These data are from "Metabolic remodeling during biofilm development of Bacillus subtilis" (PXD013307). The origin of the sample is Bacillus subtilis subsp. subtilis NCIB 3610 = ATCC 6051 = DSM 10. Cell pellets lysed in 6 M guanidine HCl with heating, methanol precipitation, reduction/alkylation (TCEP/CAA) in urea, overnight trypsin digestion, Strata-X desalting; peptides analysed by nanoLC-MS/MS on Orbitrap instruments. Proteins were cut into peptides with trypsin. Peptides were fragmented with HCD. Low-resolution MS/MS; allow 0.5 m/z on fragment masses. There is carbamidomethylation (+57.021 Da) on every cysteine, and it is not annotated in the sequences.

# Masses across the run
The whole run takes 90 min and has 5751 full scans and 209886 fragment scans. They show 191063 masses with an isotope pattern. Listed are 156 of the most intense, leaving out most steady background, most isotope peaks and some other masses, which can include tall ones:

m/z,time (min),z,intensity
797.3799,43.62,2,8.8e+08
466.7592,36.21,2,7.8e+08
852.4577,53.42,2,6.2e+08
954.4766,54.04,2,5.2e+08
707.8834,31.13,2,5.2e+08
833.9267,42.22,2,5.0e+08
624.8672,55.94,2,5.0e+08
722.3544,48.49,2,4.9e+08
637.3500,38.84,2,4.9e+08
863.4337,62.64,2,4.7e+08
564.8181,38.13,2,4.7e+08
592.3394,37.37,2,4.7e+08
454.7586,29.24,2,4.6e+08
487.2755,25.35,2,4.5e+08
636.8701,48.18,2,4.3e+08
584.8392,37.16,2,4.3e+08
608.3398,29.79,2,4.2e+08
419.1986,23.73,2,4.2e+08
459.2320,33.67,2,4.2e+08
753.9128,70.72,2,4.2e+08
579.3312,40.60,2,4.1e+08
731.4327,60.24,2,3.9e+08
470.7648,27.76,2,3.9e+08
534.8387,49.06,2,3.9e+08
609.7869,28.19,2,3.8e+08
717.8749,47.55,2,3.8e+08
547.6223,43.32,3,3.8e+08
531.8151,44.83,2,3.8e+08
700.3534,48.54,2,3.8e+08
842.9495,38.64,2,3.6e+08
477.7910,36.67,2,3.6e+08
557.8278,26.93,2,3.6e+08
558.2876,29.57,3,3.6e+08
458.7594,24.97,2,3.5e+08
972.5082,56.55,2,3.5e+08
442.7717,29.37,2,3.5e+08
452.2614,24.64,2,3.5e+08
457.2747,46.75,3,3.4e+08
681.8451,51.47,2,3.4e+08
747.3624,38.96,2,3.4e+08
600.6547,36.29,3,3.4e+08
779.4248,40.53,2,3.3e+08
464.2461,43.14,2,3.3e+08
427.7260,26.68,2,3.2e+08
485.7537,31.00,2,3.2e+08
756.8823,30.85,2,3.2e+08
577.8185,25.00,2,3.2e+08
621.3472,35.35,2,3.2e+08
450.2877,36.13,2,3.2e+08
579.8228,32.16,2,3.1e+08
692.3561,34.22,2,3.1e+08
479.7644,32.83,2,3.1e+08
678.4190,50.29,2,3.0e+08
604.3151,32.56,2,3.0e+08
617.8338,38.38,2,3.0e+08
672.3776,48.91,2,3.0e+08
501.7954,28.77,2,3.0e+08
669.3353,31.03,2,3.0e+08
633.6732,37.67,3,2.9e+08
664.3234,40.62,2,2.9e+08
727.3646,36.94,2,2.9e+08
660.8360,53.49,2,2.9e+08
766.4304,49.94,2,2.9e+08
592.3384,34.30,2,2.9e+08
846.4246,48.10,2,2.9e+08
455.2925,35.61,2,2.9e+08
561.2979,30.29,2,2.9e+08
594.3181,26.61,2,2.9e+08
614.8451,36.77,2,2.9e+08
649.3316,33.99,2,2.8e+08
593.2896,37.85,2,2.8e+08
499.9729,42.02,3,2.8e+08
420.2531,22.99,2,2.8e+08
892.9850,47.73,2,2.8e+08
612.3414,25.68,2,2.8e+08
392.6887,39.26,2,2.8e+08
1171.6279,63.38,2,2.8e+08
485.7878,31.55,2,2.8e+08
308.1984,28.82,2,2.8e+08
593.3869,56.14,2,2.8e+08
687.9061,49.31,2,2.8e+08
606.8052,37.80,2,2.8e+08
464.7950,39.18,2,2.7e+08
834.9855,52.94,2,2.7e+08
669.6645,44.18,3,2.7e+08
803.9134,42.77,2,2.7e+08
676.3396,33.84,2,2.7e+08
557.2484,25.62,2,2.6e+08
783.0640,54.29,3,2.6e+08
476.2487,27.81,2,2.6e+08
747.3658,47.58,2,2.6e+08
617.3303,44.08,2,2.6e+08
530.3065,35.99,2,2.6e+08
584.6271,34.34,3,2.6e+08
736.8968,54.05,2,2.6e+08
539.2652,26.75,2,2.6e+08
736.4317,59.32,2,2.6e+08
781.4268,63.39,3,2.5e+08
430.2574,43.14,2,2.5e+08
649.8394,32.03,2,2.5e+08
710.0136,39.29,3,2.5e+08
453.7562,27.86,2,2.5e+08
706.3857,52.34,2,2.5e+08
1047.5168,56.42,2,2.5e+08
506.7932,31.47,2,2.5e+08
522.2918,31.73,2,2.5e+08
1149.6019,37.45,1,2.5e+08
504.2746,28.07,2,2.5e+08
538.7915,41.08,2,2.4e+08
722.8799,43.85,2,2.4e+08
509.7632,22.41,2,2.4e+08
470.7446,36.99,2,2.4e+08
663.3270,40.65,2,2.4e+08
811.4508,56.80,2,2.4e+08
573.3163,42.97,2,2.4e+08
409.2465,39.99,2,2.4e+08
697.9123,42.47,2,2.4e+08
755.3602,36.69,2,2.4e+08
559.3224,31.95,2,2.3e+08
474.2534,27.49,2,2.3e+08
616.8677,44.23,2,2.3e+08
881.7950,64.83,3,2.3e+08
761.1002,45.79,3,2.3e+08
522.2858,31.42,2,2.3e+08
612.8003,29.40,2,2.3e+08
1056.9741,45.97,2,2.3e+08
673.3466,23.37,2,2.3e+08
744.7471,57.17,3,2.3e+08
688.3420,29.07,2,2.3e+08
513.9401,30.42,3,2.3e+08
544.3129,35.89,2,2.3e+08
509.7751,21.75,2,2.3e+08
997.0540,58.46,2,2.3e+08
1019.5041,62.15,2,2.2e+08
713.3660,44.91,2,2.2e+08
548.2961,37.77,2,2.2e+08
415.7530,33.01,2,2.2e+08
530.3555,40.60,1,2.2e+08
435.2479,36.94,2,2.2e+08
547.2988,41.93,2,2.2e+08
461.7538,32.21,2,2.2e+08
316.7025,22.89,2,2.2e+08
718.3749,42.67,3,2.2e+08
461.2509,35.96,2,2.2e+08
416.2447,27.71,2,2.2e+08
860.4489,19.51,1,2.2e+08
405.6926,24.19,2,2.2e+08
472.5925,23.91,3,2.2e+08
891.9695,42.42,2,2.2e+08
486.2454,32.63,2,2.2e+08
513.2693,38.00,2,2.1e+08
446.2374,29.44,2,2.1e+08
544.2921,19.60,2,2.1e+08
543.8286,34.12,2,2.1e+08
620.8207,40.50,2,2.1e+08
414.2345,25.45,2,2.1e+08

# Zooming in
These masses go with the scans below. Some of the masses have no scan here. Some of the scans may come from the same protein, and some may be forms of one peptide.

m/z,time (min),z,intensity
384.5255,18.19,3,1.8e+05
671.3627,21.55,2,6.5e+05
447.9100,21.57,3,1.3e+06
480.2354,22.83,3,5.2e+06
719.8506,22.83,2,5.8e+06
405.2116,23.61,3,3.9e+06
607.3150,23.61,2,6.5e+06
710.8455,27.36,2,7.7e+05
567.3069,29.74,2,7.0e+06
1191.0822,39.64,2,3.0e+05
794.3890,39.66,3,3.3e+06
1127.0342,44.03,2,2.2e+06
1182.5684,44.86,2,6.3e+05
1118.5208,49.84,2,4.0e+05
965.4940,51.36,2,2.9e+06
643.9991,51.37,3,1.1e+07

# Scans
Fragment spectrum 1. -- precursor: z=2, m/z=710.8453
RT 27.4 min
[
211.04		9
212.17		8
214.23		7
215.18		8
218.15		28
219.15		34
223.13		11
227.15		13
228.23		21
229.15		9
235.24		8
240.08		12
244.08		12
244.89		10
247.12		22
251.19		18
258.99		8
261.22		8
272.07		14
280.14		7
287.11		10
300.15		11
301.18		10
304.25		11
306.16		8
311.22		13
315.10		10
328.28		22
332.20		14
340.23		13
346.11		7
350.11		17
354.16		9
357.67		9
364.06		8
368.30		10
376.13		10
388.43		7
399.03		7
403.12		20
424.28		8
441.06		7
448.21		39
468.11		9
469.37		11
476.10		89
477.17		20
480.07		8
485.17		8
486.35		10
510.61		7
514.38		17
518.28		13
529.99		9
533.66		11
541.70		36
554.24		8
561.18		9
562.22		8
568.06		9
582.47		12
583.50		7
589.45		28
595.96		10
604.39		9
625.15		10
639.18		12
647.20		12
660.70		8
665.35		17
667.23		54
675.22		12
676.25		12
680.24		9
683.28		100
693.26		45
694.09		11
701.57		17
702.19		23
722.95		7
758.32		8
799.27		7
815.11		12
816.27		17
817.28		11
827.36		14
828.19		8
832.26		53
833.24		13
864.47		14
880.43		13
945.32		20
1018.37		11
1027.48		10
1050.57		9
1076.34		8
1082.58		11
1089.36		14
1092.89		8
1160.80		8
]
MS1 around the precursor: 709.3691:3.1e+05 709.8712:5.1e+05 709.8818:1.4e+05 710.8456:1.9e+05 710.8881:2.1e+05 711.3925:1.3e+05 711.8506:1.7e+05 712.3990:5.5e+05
What it could be:
1) AD[-18.0106]GIHIGQEDANAK	good, 85%
Source protein: Thiamine-phosphate synthase (thiE, P39594)
Ion assignments:
| m/z | ion |
|---|---|
| 476.10 | b5 |
| 832.26 | y8 |
| 448.21 | a5 |
| 541.70 | y10 2+ |
| 218.15 | y2 |
| 945.32 | y9 |
| 477.17 | b5 isotope |
| 403.12 | y4 |
| 1089.36 | b11 |
| 332.20 | y3 |
| 518.28 | y5 |
| 833.24 | y8 isotope |
| 647.20 | y6 |
| 675.22 | y13 2+ |
| 1018.37 | b10 |
| 315.10 | y3-NH3 |
| 561.18 | a6 |
| 758.32 | y7-NH3 |

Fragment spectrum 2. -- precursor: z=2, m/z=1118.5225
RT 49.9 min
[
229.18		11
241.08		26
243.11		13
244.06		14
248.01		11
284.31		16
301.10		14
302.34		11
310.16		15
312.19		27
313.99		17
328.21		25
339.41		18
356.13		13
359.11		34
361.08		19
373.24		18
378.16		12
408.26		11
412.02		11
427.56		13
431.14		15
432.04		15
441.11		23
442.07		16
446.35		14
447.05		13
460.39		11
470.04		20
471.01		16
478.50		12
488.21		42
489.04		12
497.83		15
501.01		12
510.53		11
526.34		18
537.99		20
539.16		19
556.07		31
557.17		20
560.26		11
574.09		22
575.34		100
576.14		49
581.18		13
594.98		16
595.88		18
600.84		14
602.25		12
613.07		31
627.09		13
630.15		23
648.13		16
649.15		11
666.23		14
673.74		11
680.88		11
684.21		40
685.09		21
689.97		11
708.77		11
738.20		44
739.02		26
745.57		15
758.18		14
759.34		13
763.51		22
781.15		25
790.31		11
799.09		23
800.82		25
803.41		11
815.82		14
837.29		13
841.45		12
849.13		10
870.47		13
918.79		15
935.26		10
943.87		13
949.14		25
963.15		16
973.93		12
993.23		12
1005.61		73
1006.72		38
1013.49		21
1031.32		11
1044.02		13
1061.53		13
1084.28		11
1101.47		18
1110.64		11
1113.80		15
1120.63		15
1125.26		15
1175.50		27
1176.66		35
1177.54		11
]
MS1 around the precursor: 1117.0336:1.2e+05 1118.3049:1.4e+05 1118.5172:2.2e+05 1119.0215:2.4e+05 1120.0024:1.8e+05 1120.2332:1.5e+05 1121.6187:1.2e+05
What it could be:
1) [-17.0265]-QAEEDGADYVGLGPIYPTETK	tentative, 50%
2) [-17.0265]-QAEEDGADYVGIGPIYPTETK	tentative, 50%
The I/L forms fit the peaks equally well.
Source protein: Thiamine-phosphate synthase (thiE, P39594)
Ion assignments for the first candidate:
| m/z | ion |
|---|---|
| 575.34 | y5 |
| 1005.61 | y9 |
| 738.20 | y6 |
| 684.21 | b7 |
| 1006.72 | y9 isotope |
| 359.11 | y3-H2O |
| 613.07 | b6 |
| 556.07 | b5 |
| 1175.50 | y11 |
| 312.19 | b3 |
| 739.02 | y6 isotope |
| 781.15 | b8-H2O |
| 441.11 | b4 |
| 799.09 | b8 |
| 685.09 | b7 isotope |
| 666.23 | b7-H2O |
| 248.01 | y2 |

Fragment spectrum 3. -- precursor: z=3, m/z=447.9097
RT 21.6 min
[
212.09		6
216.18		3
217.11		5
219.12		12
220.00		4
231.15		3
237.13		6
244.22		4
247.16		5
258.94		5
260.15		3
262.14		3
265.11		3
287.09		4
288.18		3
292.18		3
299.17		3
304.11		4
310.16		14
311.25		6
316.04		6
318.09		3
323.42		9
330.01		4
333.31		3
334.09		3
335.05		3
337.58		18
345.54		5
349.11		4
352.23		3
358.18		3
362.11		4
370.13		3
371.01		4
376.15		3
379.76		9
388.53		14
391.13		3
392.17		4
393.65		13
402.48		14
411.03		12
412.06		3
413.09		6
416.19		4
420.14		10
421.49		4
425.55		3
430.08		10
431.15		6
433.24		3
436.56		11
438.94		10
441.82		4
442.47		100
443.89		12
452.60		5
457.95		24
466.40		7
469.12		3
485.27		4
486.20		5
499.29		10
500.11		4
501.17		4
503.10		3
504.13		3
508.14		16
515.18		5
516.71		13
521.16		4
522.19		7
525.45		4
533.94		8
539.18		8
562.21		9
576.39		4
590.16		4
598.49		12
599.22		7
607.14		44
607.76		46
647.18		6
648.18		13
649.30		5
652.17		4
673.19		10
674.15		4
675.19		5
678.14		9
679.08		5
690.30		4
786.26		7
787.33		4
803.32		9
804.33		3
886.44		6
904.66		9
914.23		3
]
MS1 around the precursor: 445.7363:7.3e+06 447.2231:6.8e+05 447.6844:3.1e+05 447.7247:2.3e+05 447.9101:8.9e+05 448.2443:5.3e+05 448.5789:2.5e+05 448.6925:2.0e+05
What it could be:
1) KFREEIQTYK	firm, 99%
Source protein: Thiamine-phosphate synthase (thiE, P39594)
Ion assignments:
| m/z | ion |
|---|---|
| 607.76 | y9 2+ |
| 402.48 | b6 2+ |
| 310.16 | y2 |
| 516.71 | b8 2+ |
| 411.03 | y3 |
| 598.49 | b9 2+ or y9-H2O 2+ |
| 803.32 | b6 |
| 533.94 | y8 2+ |
| 539.18 | y4 |
| 690.30 | b5 |
| 804.33 | b6 isotope |
| 412.06 | y3 isotope |

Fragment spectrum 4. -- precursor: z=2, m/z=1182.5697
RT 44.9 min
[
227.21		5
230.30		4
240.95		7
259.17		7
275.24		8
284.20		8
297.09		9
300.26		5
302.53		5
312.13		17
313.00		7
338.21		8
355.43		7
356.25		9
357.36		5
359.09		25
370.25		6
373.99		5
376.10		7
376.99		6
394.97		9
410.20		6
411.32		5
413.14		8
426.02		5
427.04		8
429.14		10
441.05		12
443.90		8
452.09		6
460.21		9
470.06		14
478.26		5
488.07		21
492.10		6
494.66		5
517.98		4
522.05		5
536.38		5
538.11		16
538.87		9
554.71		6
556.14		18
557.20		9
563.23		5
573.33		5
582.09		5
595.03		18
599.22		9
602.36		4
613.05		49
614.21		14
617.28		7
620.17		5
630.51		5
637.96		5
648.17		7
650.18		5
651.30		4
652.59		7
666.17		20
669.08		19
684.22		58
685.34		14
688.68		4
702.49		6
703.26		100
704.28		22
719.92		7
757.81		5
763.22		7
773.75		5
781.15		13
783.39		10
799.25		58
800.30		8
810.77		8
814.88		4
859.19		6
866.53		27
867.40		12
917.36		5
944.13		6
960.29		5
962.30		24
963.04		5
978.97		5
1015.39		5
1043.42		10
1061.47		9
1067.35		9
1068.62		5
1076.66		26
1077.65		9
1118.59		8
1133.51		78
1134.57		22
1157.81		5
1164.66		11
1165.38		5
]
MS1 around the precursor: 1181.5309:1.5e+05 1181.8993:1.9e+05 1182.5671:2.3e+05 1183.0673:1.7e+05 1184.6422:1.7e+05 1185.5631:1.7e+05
What it could be:
1) [-17.0265]-QAEEDGADYVGLGPIYPTETKK	tentative, 50%
2) [-17.0265]-QAEEDGADYVGIGPIYPTETKK	tentative, 50%
The I/L forms fit the peaks equally well.
Source protein: Thiamine-phosphate synthase (thiE, P39594)
Ion assignments for the first candidate:
| m/z | ion |
|---|---|
| 703.26 | y6 |
| 1133.51 | y10 |
| 799.25 | b8 |
| 684.22 | b7 |
| 613.05 | b6 |
| 866.53 | y7 |
| 1076.66 | y9 |
| 962.30 | b9 |
| 704.28 | y6 isotope |
| 1134.57 | y10 isotope |
| 666.17 | b7-H2O |
| 595.03 | b6-H2O |
| 556.14 | b5 |
| 312.13 | b3 |
| 538.11 | b5-H2O |
| 614.21 | b6 isotope |
| 685.34 | b7 isotope |
| 781.15 | b8-H2O |
| 867.40 | y7 isotope |
| 441.05 | b4 |
| 783.39 | y14 2+ |
| 1043.42 | b10-H2O |
| 1077.65 | y9 isotope |
| 1061.47 | b10 |
| 800.30 | b8 isotope |
| 413.14 | a4 |
| 284.20 | a3 |
| 275.24 | y2 |
| 376.10 | y3 |

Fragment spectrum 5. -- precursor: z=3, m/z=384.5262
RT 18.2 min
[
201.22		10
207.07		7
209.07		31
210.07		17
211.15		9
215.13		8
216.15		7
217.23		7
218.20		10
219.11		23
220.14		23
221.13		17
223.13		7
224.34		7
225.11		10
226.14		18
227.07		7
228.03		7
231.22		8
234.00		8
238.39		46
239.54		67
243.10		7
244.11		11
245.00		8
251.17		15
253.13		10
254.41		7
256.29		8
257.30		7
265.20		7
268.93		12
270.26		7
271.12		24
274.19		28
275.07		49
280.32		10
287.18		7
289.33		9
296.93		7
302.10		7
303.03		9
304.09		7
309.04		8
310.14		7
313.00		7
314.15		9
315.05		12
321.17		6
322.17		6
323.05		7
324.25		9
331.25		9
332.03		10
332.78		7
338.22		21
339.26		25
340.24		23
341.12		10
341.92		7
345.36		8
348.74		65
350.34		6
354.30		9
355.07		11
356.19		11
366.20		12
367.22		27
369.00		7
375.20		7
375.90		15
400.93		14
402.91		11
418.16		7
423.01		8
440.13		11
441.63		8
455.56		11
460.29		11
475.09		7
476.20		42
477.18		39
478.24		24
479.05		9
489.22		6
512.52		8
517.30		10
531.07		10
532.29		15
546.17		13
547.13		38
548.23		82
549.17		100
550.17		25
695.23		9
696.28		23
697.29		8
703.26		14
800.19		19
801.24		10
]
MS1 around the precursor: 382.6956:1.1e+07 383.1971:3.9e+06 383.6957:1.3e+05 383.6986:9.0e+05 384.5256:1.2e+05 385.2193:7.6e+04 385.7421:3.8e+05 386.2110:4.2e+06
What it could be: no reliable match

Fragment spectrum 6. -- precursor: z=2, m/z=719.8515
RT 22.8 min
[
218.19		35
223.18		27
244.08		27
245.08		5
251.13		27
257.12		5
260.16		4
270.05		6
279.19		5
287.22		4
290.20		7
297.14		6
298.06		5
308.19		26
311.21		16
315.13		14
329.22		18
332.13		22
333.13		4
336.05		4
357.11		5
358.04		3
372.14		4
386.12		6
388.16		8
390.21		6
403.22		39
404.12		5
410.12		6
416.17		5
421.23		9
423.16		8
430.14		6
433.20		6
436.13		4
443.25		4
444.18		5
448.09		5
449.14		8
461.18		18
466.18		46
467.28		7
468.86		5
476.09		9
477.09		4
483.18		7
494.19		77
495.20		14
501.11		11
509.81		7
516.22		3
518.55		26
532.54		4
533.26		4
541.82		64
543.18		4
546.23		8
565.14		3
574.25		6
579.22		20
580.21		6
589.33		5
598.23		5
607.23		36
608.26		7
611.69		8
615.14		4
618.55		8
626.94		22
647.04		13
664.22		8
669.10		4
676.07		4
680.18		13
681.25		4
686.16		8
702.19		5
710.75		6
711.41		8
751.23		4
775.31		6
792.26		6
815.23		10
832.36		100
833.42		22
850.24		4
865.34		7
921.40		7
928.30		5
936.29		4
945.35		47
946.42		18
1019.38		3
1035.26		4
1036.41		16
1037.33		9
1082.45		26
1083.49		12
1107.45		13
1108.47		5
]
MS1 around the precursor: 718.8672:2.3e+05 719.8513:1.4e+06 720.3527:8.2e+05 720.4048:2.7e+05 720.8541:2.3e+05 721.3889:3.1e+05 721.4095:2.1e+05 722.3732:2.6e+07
Relative to scan 1, this peptide measures about 18.01 Da heavier. The peaks in common include scan 1's y2, y3, y4, y8, y9 and y10 2+. Shifted by that mass: scan 1's b5 to 494.19, b10 to 1036.41, b11 to 1107.45.
What it could be:
1) ADGIHIGQEDANAK	firm, 99%
Source protein: Thiamine-phosphate synthase (thiE, P39594)
Ion assignments:
| m/z | ion |
|---|---|
| 832.36 | y8 |
| 494.19 | b5 |
| 541.82 | y10 2+ |
| 945.35 | y9 |
| 466.18 | a5 |
| 403.22 | y4 |
| 607.23 | b6 |
| 218.19 | y2 |
| 244.08 | b3 |
| 1082.45 | y10 |
| 626.94 | y12 2+ |
| 332.13 | y3 |
| 833.42 | y8 isotope |
| 579.22 | a6 |
| 946.42 | y9 isotope |
| 461.18 | b9 2+ |
| 329.22 | a4 |
| 1036.41 | b10 |
| 315.13 | y3-NH3 |
| 495.20 | b5 isotope |
| 1107.45 | b11 |
| 1083.49 | y10 isotope |
| 501.11 | y5-NH3 |
| 815.23 | y8-NH3 |
| 1037.33 | b10 isotope |
| 476.09 | b5-H2O |
| 664.22 | b7 |
| 921.40 | b9 |
| 608.26 | b6 isotope |
| 386.12 | y4-NH3 |
| 1108.47 | b11 isotope |
| 404.12 | y4 isotope |
| 357.11 | b4 |
| 477.09 | b5-H2O isotope |
| 1019.38 | b10-NH3 |

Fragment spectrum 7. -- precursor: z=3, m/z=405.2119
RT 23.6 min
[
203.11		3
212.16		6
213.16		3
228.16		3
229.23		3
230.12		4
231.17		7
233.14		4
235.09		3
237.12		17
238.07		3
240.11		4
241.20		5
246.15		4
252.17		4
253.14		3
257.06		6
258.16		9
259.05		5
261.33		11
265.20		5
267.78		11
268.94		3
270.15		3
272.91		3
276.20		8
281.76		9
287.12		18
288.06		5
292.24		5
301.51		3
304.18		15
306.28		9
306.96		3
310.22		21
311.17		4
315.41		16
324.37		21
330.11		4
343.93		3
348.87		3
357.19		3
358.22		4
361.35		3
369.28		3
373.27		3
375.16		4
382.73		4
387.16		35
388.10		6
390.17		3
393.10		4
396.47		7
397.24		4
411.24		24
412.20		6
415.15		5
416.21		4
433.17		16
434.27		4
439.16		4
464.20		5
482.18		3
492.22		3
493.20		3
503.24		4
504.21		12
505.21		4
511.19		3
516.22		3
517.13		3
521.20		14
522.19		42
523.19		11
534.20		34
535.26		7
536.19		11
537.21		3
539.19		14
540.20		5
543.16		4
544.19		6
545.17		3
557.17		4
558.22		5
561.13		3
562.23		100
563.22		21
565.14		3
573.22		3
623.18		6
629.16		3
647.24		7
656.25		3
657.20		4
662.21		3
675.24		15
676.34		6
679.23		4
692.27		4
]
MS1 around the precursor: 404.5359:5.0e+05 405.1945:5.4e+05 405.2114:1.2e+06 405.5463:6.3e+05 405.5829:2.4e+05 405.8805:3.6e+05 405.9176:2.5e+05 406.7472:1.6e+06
Against scan 3, the neutral mass is about 128.09 Da lighter. Shared peaks include that scan's y2, y3 and y4. Moved by the same mass: scan 3's b5 to 562.23 (b4 here), b6 to 675.24 (b5 here).
What it could be:
1) FREEIQTYK	firm, 99%
Source protein: Thiamine-phosphate synthase (thiE, P39594)
Ion assignments:
| m/z | ion |
|---|---|
| 562.23 | b4 |
| 522.19 | y4-NH3 |
| 534.20 | b8 2+ or y8 2+ |
| 411.24 | y3 |
| 310.22 | y2 |
| 563.22 | b4 isotope |
| 287.12 | b2-NH3 |
| 433.17 | b3 |
| 675.24 | b5 |
| 304.18 | b2 |
| 539.19 | y4 |
| 523.19 | y4-NH3 isotope |
| 281.76 | b4 2+ |
| 276.20 | a2 |
| 676.34 | b5 isotope |
| 412.20 | y3 isotope |
| 540.20 | y4 isotope |
| 434.27 | b3 isotope |

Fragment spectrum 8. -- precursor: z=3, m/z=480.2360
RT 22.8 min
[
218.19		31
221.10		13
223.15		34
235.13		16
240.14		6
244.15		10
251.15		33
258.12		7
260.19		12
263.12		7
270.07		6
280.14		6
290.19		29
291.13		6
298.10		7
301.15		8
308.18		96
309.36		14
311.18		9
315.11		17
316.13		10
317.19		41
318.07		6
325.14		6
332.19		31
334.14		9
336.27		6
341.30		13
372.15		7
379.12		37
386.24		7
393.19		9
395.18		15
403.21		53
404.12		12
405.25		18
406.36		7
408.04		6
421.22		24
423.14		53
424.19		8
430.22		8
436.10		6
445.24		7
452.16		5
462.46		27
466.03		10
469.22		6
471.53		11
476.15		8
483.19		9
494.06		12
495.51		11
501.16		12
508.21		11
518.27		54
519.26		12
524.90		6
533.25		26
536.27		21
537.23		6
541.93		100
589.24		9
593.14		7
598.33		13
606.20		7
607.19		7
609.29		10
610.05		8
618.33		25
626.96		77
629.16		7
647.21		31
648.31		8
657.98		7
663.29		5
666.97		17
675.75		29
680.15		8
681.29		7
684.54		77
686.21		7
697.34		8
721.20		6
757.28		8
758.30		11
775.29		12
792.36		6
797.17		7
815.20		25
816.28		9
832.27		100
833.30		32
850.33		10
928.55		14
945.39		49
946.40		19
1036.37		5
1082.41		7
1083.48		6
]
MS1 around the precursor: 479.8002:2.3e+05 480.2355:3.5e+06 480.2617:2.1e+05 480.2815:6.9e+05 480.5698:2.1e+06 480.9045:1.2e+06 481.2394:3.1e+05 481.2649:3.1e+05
Same neutral mass as scan 6, at another charge and at about the same time. The peaks in common include that scan's y2, y3, y4, y8, y9, y10, y10 2+ and y12 2+.
What it could be:
1) ADGIHIGQEDANAK	firm, 99%
Source protein: Thiamine-phosphate synthase (thiE, P39594)
Ion assignments:
| m/z | ion |
|---|---|
| 541.93 | y10 2+ |
| 832.27 | y8 |
| 626.96 | y12 2+ |
| 684.54 | y13 2+ |
| 518.27 | y5 |
| 403.21 | y4 |
| 945.39 | y9 |
| 833.30 | y8 isotope |
| 647.21 | y6 |
| 332.19 | y3 |
| 218.19 | y2 |
| 946.40 | y9 isotope |
| 598.33 | y11 2+ |
| 775.29 | y7 |
| 494.06 | b5 |
| 519.26 | y5 isotope |
| 501.16 | y5-NH3 |
| 404.12 | y4 isotope |
| 244.15 | b3 |
| 589.24 | b6-H2O or y11-H2O 2+ |
| 476.15 | b5-H2O |
| 648.31 | y6 isotope |
| 607.19 | b6 |
| 1082.41 | y10 |
| 1083.48 | y10 isotope |
| 792.36 | b8 |
| 1036.37 | b10 |

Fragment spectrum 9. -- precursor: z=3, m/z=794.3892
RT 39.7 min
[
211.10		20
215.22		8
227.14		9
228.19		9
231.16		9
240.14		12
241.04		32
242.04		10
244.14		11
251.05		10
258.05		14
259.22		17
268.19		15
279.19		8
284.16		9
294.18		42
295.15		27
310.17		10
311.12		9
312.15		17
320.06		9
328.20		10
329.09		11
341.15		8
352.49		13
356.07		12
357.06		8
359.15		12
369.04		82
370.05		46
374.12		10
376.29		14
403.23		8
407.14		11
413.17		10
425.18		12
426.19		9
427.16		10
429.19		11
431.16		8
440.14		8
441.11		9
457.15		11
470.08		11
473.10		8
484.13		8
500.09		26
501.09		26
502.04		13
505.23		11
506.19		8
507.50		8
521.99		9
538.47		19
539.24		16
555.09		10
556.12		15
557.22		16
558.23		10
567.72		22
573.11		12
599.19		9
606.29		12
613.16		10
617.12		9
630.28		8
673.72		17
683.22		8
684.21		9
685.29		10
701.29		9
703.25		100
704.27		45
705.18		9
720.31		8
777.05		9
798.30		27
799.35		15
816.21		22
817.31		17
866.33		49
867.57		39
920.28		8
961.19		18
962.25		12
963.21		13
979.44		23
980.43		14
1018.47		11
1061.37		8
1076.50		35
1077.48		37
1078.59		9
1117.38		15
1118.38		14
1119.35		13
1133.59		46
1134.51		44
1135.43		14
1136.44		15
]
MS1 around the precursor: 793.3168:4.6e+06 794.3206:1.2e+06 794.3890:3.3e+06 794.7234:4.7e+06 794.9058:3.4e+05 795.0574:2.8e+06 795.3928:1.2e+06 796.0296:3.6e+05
What it could be:
1) QAEEDGADYVGLGPIYPTETKK	tentative, 45%
2) QAEEDGADYVGIGPIYPTETKK	tentative, 45%
3) QEAEDGADYVGLGPIYPTETKK	speculative, 10%
Source protein: Thiamine-phosphate synthase (thiE, P39594)
Ion assignments for the first candidate:
| m/z | ion |
|---|---|
| 703.25 | y6 |
| 866.33 | y7 |
| 1133.59 | y10 |
| 704.27 | y6 isotope |
| 1076.50 | y9 |
| 979.44 | y8 |
| 816.21 | b8 |
| 556.12 | b5-NH3 |
| 258.05 | y2-NH3 |
| 376.29 | y3 |
| 980.43 | y8 isotope |
| 573.11 | b5 |
| 359.15 | y3-NH3 |
| 606.29 | y5 |
| 329.09 | b3 |
| 505.23 | y4 |
| 613.16 | b6-NH3 |
| 555.09 | b5-H2O |
| 685.29 | y6-H2O or y19 3+ |
| 441.11 | b4-NH3 |
| 684.21 | b7-NH3 |
| 683.22 | b7-H2O |
| 440.14 | b4-H2O |

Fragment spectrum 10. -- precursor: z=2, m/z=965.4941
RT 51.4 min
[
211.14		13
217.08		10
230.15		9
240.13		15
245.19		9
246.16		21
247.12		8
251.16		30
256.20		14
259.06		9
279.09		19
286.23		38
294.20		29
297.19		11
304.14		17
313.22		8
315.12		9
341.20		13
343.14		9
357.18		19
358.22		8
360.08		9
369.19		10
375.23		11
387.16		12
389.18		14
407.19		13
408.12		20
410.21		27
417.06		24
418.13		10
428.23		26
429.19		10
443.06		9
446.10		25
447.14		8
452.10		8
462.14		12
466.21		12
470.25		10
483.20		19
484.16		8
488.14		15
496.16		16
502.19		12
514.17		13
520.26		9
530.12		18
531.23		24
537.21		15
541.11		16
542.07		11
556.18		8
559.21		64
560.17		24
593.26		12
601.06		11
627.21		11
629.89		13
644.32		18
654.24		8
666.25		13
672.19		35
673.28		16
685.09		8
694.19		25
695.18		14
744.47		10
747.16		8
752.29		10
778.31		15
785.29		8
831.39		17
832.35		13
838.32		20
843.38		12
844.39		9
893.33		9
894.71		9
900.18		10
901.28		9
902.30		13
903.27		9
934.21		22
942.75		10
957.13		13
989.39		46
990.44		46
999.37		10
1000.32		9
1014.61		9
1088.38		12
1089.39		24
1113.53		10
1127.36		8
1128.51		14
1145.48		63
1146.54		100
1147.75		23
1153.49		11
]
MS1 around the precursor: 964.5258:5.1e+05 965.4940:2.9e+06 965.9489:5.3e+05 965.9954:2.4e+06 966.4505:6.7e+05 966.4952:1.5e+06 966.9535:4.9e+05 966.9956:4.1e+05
What it could be:
1) AAIGDMILGVSAHTMSEVK	firm, 99%
Source protein: Thiamine-phosphate synthase (thiE, P39594)
Ion assignments:
| m/z | ion |
|---|---|
| 559.21 | b6 |
| 1145.48 | y11 |
| 989.39 | y9 |
| 672.19 | b7 |
| 410.21 | b5-H2O |
| 428.23 | b5 |
| 694.19 | y6 |
| 531.23 | a6 |
| 560.17 | b6 isotope |
| 246.16 | y2 |
| 644.32 | a7 |
| 831.39 | y7 |
| 673.28 | b7 isotope |
| 541.11 | b6-H2O |
| 695.18 | y6 isotope |
| 256.20 | b3 |
| 902.30 | y8 |
| 1088.38 | y10 |
| 593.26 | y5 |
| 462.14 | y4 |
| 375.23 | y3 |
| 429.19 | b5 isotope |
| 903.27 | y8 isotope |
| 313.22 | b4 |
| 785.29 | b8 |
| 654.24 | b7-H2O |

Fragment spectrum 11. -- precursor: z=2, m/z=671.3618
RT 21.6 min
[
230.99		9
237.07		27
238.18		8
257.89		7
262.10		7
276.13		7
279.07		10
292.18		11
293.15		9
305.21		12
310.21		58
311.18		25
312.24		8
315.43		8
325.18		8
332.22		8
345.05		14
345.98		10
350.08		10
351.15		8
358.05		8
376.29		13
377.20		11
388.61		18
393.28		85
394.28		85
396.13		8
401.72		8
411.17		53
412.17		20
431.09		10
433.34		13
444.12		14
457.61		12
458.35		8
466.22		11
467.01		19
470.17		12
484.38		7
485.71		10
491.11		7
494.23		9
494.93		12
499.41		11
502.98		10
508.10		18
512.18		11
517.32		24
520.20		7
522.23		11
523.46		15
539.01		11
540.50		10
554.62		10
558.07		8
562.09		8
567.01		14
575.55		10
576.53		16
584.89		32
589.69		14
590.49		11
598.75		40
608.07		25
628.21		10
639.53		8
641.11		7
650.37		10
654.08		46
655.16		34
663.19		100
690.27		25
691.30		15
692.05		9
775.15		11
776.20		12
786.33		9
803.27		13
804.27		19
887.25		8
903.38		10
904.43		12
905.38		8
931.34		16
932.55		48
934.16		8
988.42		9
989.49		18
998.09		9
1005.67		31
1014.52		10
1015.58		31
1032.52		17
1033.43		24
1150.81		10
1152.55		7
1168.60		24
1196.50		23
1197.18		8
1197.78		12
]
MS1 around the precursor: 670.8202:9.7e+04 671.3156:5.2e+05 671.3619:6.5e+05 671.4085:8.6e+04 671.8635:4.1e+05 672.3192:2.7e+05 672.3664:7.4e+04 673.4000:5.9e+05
Same neutral mass as scan 3, in a different charge state and at about the same time. Shared peaks include that scan's b5, b6, y2 and y3.
What it could be:
1) KFREEIQTYK	good, 95%
Source protein: Thiamine-phosphate synthase (thiE, P39594)
Ion assignments:
| m/z | ion |
|---|---|
| 663.19 | p-NH3 2+ |
| 310.21 | y2 |
| 411.17 | y3 |
| 690.27 | b5 |
| 412.17 | y3 isotope |
| 1032.52 | b8 |
| 931.34 | b7 |
| 691.30 | b5 isotope |
| 803.27 | b6 |
| 292.18 | y2-H2O |
| 522.23 | y4-NH3 |
| 1014.52 | b8-H2O |
| 786.33 | b6-NH3 |
| 276.13 | b2 |

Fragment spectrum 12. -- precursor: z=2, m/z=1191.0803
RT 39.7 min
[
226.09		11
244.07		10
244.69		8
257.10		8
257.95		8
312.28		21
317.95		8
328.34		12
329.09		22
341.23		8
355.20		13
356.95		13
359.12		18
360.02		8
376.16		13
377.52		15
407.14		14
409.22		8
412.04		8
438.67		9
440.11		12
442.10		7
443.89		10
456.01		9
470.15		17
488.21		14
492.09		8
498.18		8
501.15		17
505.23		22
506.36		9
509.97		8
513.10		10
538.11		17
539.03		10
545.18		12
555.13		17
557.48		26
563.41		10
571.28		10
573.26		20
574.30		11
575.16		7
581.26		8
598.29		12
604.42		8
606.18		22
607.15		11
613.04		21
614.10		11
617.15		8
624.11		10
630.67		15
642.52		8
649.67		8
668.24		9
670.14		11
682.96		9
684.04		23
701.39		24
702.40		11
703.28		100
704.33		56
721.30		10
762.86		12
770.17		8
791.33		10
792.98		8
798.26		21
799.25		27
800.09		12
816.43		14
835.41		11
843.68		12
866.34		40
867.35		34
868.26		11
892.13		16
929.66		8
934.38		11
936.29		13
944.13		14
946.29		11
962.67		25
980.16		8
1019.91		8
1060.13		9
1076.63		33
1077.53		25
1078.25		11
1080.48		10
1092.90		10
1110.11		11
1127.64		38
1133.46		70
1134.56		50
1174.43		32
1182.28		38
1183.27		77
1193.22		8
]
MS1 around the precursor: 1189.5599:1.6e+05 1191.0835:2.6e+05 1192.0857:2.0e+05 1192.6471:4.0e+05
What it could be:
1) QAEEDGADYVGLGPIYPTETKK	tentative, 50%
2) QAEEDGADYVGIGPIYPTETKK	tentative, 50%
The I/L forms fit the peaks equally well.
Source protein: Thiamine-phosphate synthase (thiE, P39594)
Ion assignments for the first candidate:
| m/z | ion |
|---|---|
| 703.28 | y6 |
| 1133.46 | y10 |
| 704.33 | y6 isotope |
| 1134.56 | y10 isotope |
| 866.34 | y7 |
| 1182.28 | p-H2O 2+ |
| 1076.63 | y9 |
| 799.25 | b8-NH3 |
| 1077.53 | y9 isotope |
| 701.39 | b7 |
| 505.23 | y4 |
| 606.18 | y5 |
| 329.09 | b3 |
| 798.26 | b8-H2O |
| 613.04 | b6-NH3 |
| 573.26 | b5 |
| 359.12 | y3-NH3 |
| 555.13 | b5-H2O |
| 816.43 | b8 |
| 488.21 | y4-NH3 |
| 376.16 | y3 |
| 545.18 | a5 |
| 800.09 | b8-NH3 isotope |
| 440.11 | b4-H2O |
| 702.40 | b7 isotope |
| 607.15 | y5 isotope |
| 1078.25 | b10 |
| 506.36 | y4 isotope |
| 257.10 | y2-H2O |

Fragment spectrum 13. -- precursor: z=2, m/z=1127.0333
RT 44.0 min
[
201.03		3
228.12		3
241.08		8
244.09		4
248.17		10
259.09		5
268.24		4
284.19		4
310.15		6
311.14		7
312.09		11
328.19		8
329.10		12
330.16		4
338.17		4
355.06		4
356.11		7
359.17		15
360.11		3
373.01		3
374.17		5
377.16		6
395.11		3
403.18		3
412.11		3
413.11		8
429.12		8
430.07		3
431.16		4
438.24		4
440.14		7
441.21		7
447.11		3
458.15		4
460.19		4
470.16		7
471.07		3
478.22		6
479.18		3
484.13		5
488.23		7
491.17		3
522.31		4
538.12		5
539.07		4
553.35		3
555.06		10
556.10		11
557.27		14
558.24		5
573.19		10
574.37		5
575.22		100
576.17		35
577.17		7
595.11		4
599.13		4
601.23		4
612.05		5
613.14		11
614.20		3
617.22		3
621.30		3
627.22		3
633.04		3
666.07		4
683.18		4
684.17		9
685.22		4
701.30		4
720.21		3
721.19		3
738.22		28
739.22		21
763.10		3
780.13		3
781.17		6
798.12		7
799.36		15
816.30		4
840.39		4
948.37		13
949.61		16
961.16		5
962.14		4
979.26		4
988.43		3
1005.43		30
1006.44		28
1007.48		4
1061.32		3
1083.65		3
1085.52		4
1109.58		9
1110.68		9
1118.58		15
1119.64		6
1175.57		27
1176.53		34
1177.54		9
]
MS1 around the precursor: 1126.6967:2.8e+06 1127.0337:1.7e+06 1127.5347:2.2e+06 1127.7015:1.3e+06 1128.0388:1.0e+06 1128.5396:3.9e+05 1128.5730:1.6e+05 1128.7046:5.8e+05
What it could be:
1) QAEEDGADYVGLGPIYPTETK	tentative, 50%
2) QAEEDGADYVGIGPIYPTETK	tentative, 50%
The I/L forms fit the peaks equally well.
Source protein: Thiamine-phosphate synthase (thiE, P39594)
Ion assignments for the first candidate:
| m/z | ion |
|---|---|
| 575.22 | y5 |
| 576.17 | y5 isotope |
| 1005.43 | y9 |
| 738.22 | y6 |
| 1175.57 | y11 |
| 1118.58 | y10 |
| 799.36 | b8-NH3 |
| 359.17 | y3-H2O |
| 557.27 | y5-H2O |
| 948.37 | y8 |
| 329.10 | b3 |
| 613.14 | b6-NH3 |
| 312.09 | b3-NH3 |
| 556.10 | b5-NH3 |
| 248.17 | y2 |
| 573.19 | b5 |
| 555.06 | b5-H2O |
| 684.17 | b7-NH3 |
| 440.14 | b4-H2O |
| 311.14 | b3-H2O |
| 478.22 | y4 |
| 377.16 | y3 |
| 1119.64 | y10 isotope |
| 460.19 | y4-H2O |
| 458.15 | b4 |
| 816.30 | b8 |
| 683.18 | b7-H2O |
| 979.26 | b9 |
| 685.22 | b7-NH3 isotope |
| 701.30 | b7 |
| 1061.32 | b10-NH3 |
| 614.20 | b6-NH3 isotope |
| 479.18 | y4 isotope |
| 988.43 | y9-NH3 |

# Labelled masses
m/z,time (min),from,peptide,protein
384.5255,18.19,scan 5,unknown,-
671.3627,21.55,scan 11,KFREEIQTYK,thiE
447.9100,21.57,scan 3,KFREEIQTYK,thiE
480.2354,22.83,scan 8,ADGIHIGQEDANAK,thiE
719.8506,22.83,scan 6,ADGIHIGQEDANAK,thiE
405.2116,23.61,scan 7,FREEIQTYK,thiE
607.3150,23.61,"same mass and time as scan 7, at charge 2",FREEIQTYK,thiE
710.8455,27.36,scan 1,AD[-18.0106]GIHIGQEDANAK,thiE
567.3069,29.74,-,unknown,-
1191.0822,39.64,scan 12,QAEEDGADYVGLGPIYPTETKK (I or L uncertain),thiE
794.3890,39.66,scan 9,QAEEDGADYVGLGPIYPTETKK (I or L uncertain),thiE
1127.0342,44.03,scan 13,QAEEDGADYVGLGPIYPTETK (I or L uncertain),thiE
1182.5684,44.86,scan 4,[-17.0265]-QAEEDGADYVGLGPIYPTETKK (I or L uncertain),thiE
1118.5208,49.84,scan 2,[-17.0265]-QAEEDGADYVGLGPIYPTETK (I or L uncertain),thiE
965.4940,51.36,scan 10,AAIGDMILGVSAHTMSEVK,thiE
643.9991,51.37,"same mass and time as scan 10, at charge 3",AAIGDMILGVSAHTMSEVK,thiE

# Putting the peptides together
- Scans 1, 2, 3, 4, 6, 7, 8, 9, 10, 11, 12 and 13: 6 peptides of Thiamine-phosphate synthase (thiE, P39594). These scans cover residues 90-103, 107-147 and 210-219 of its 222 residues.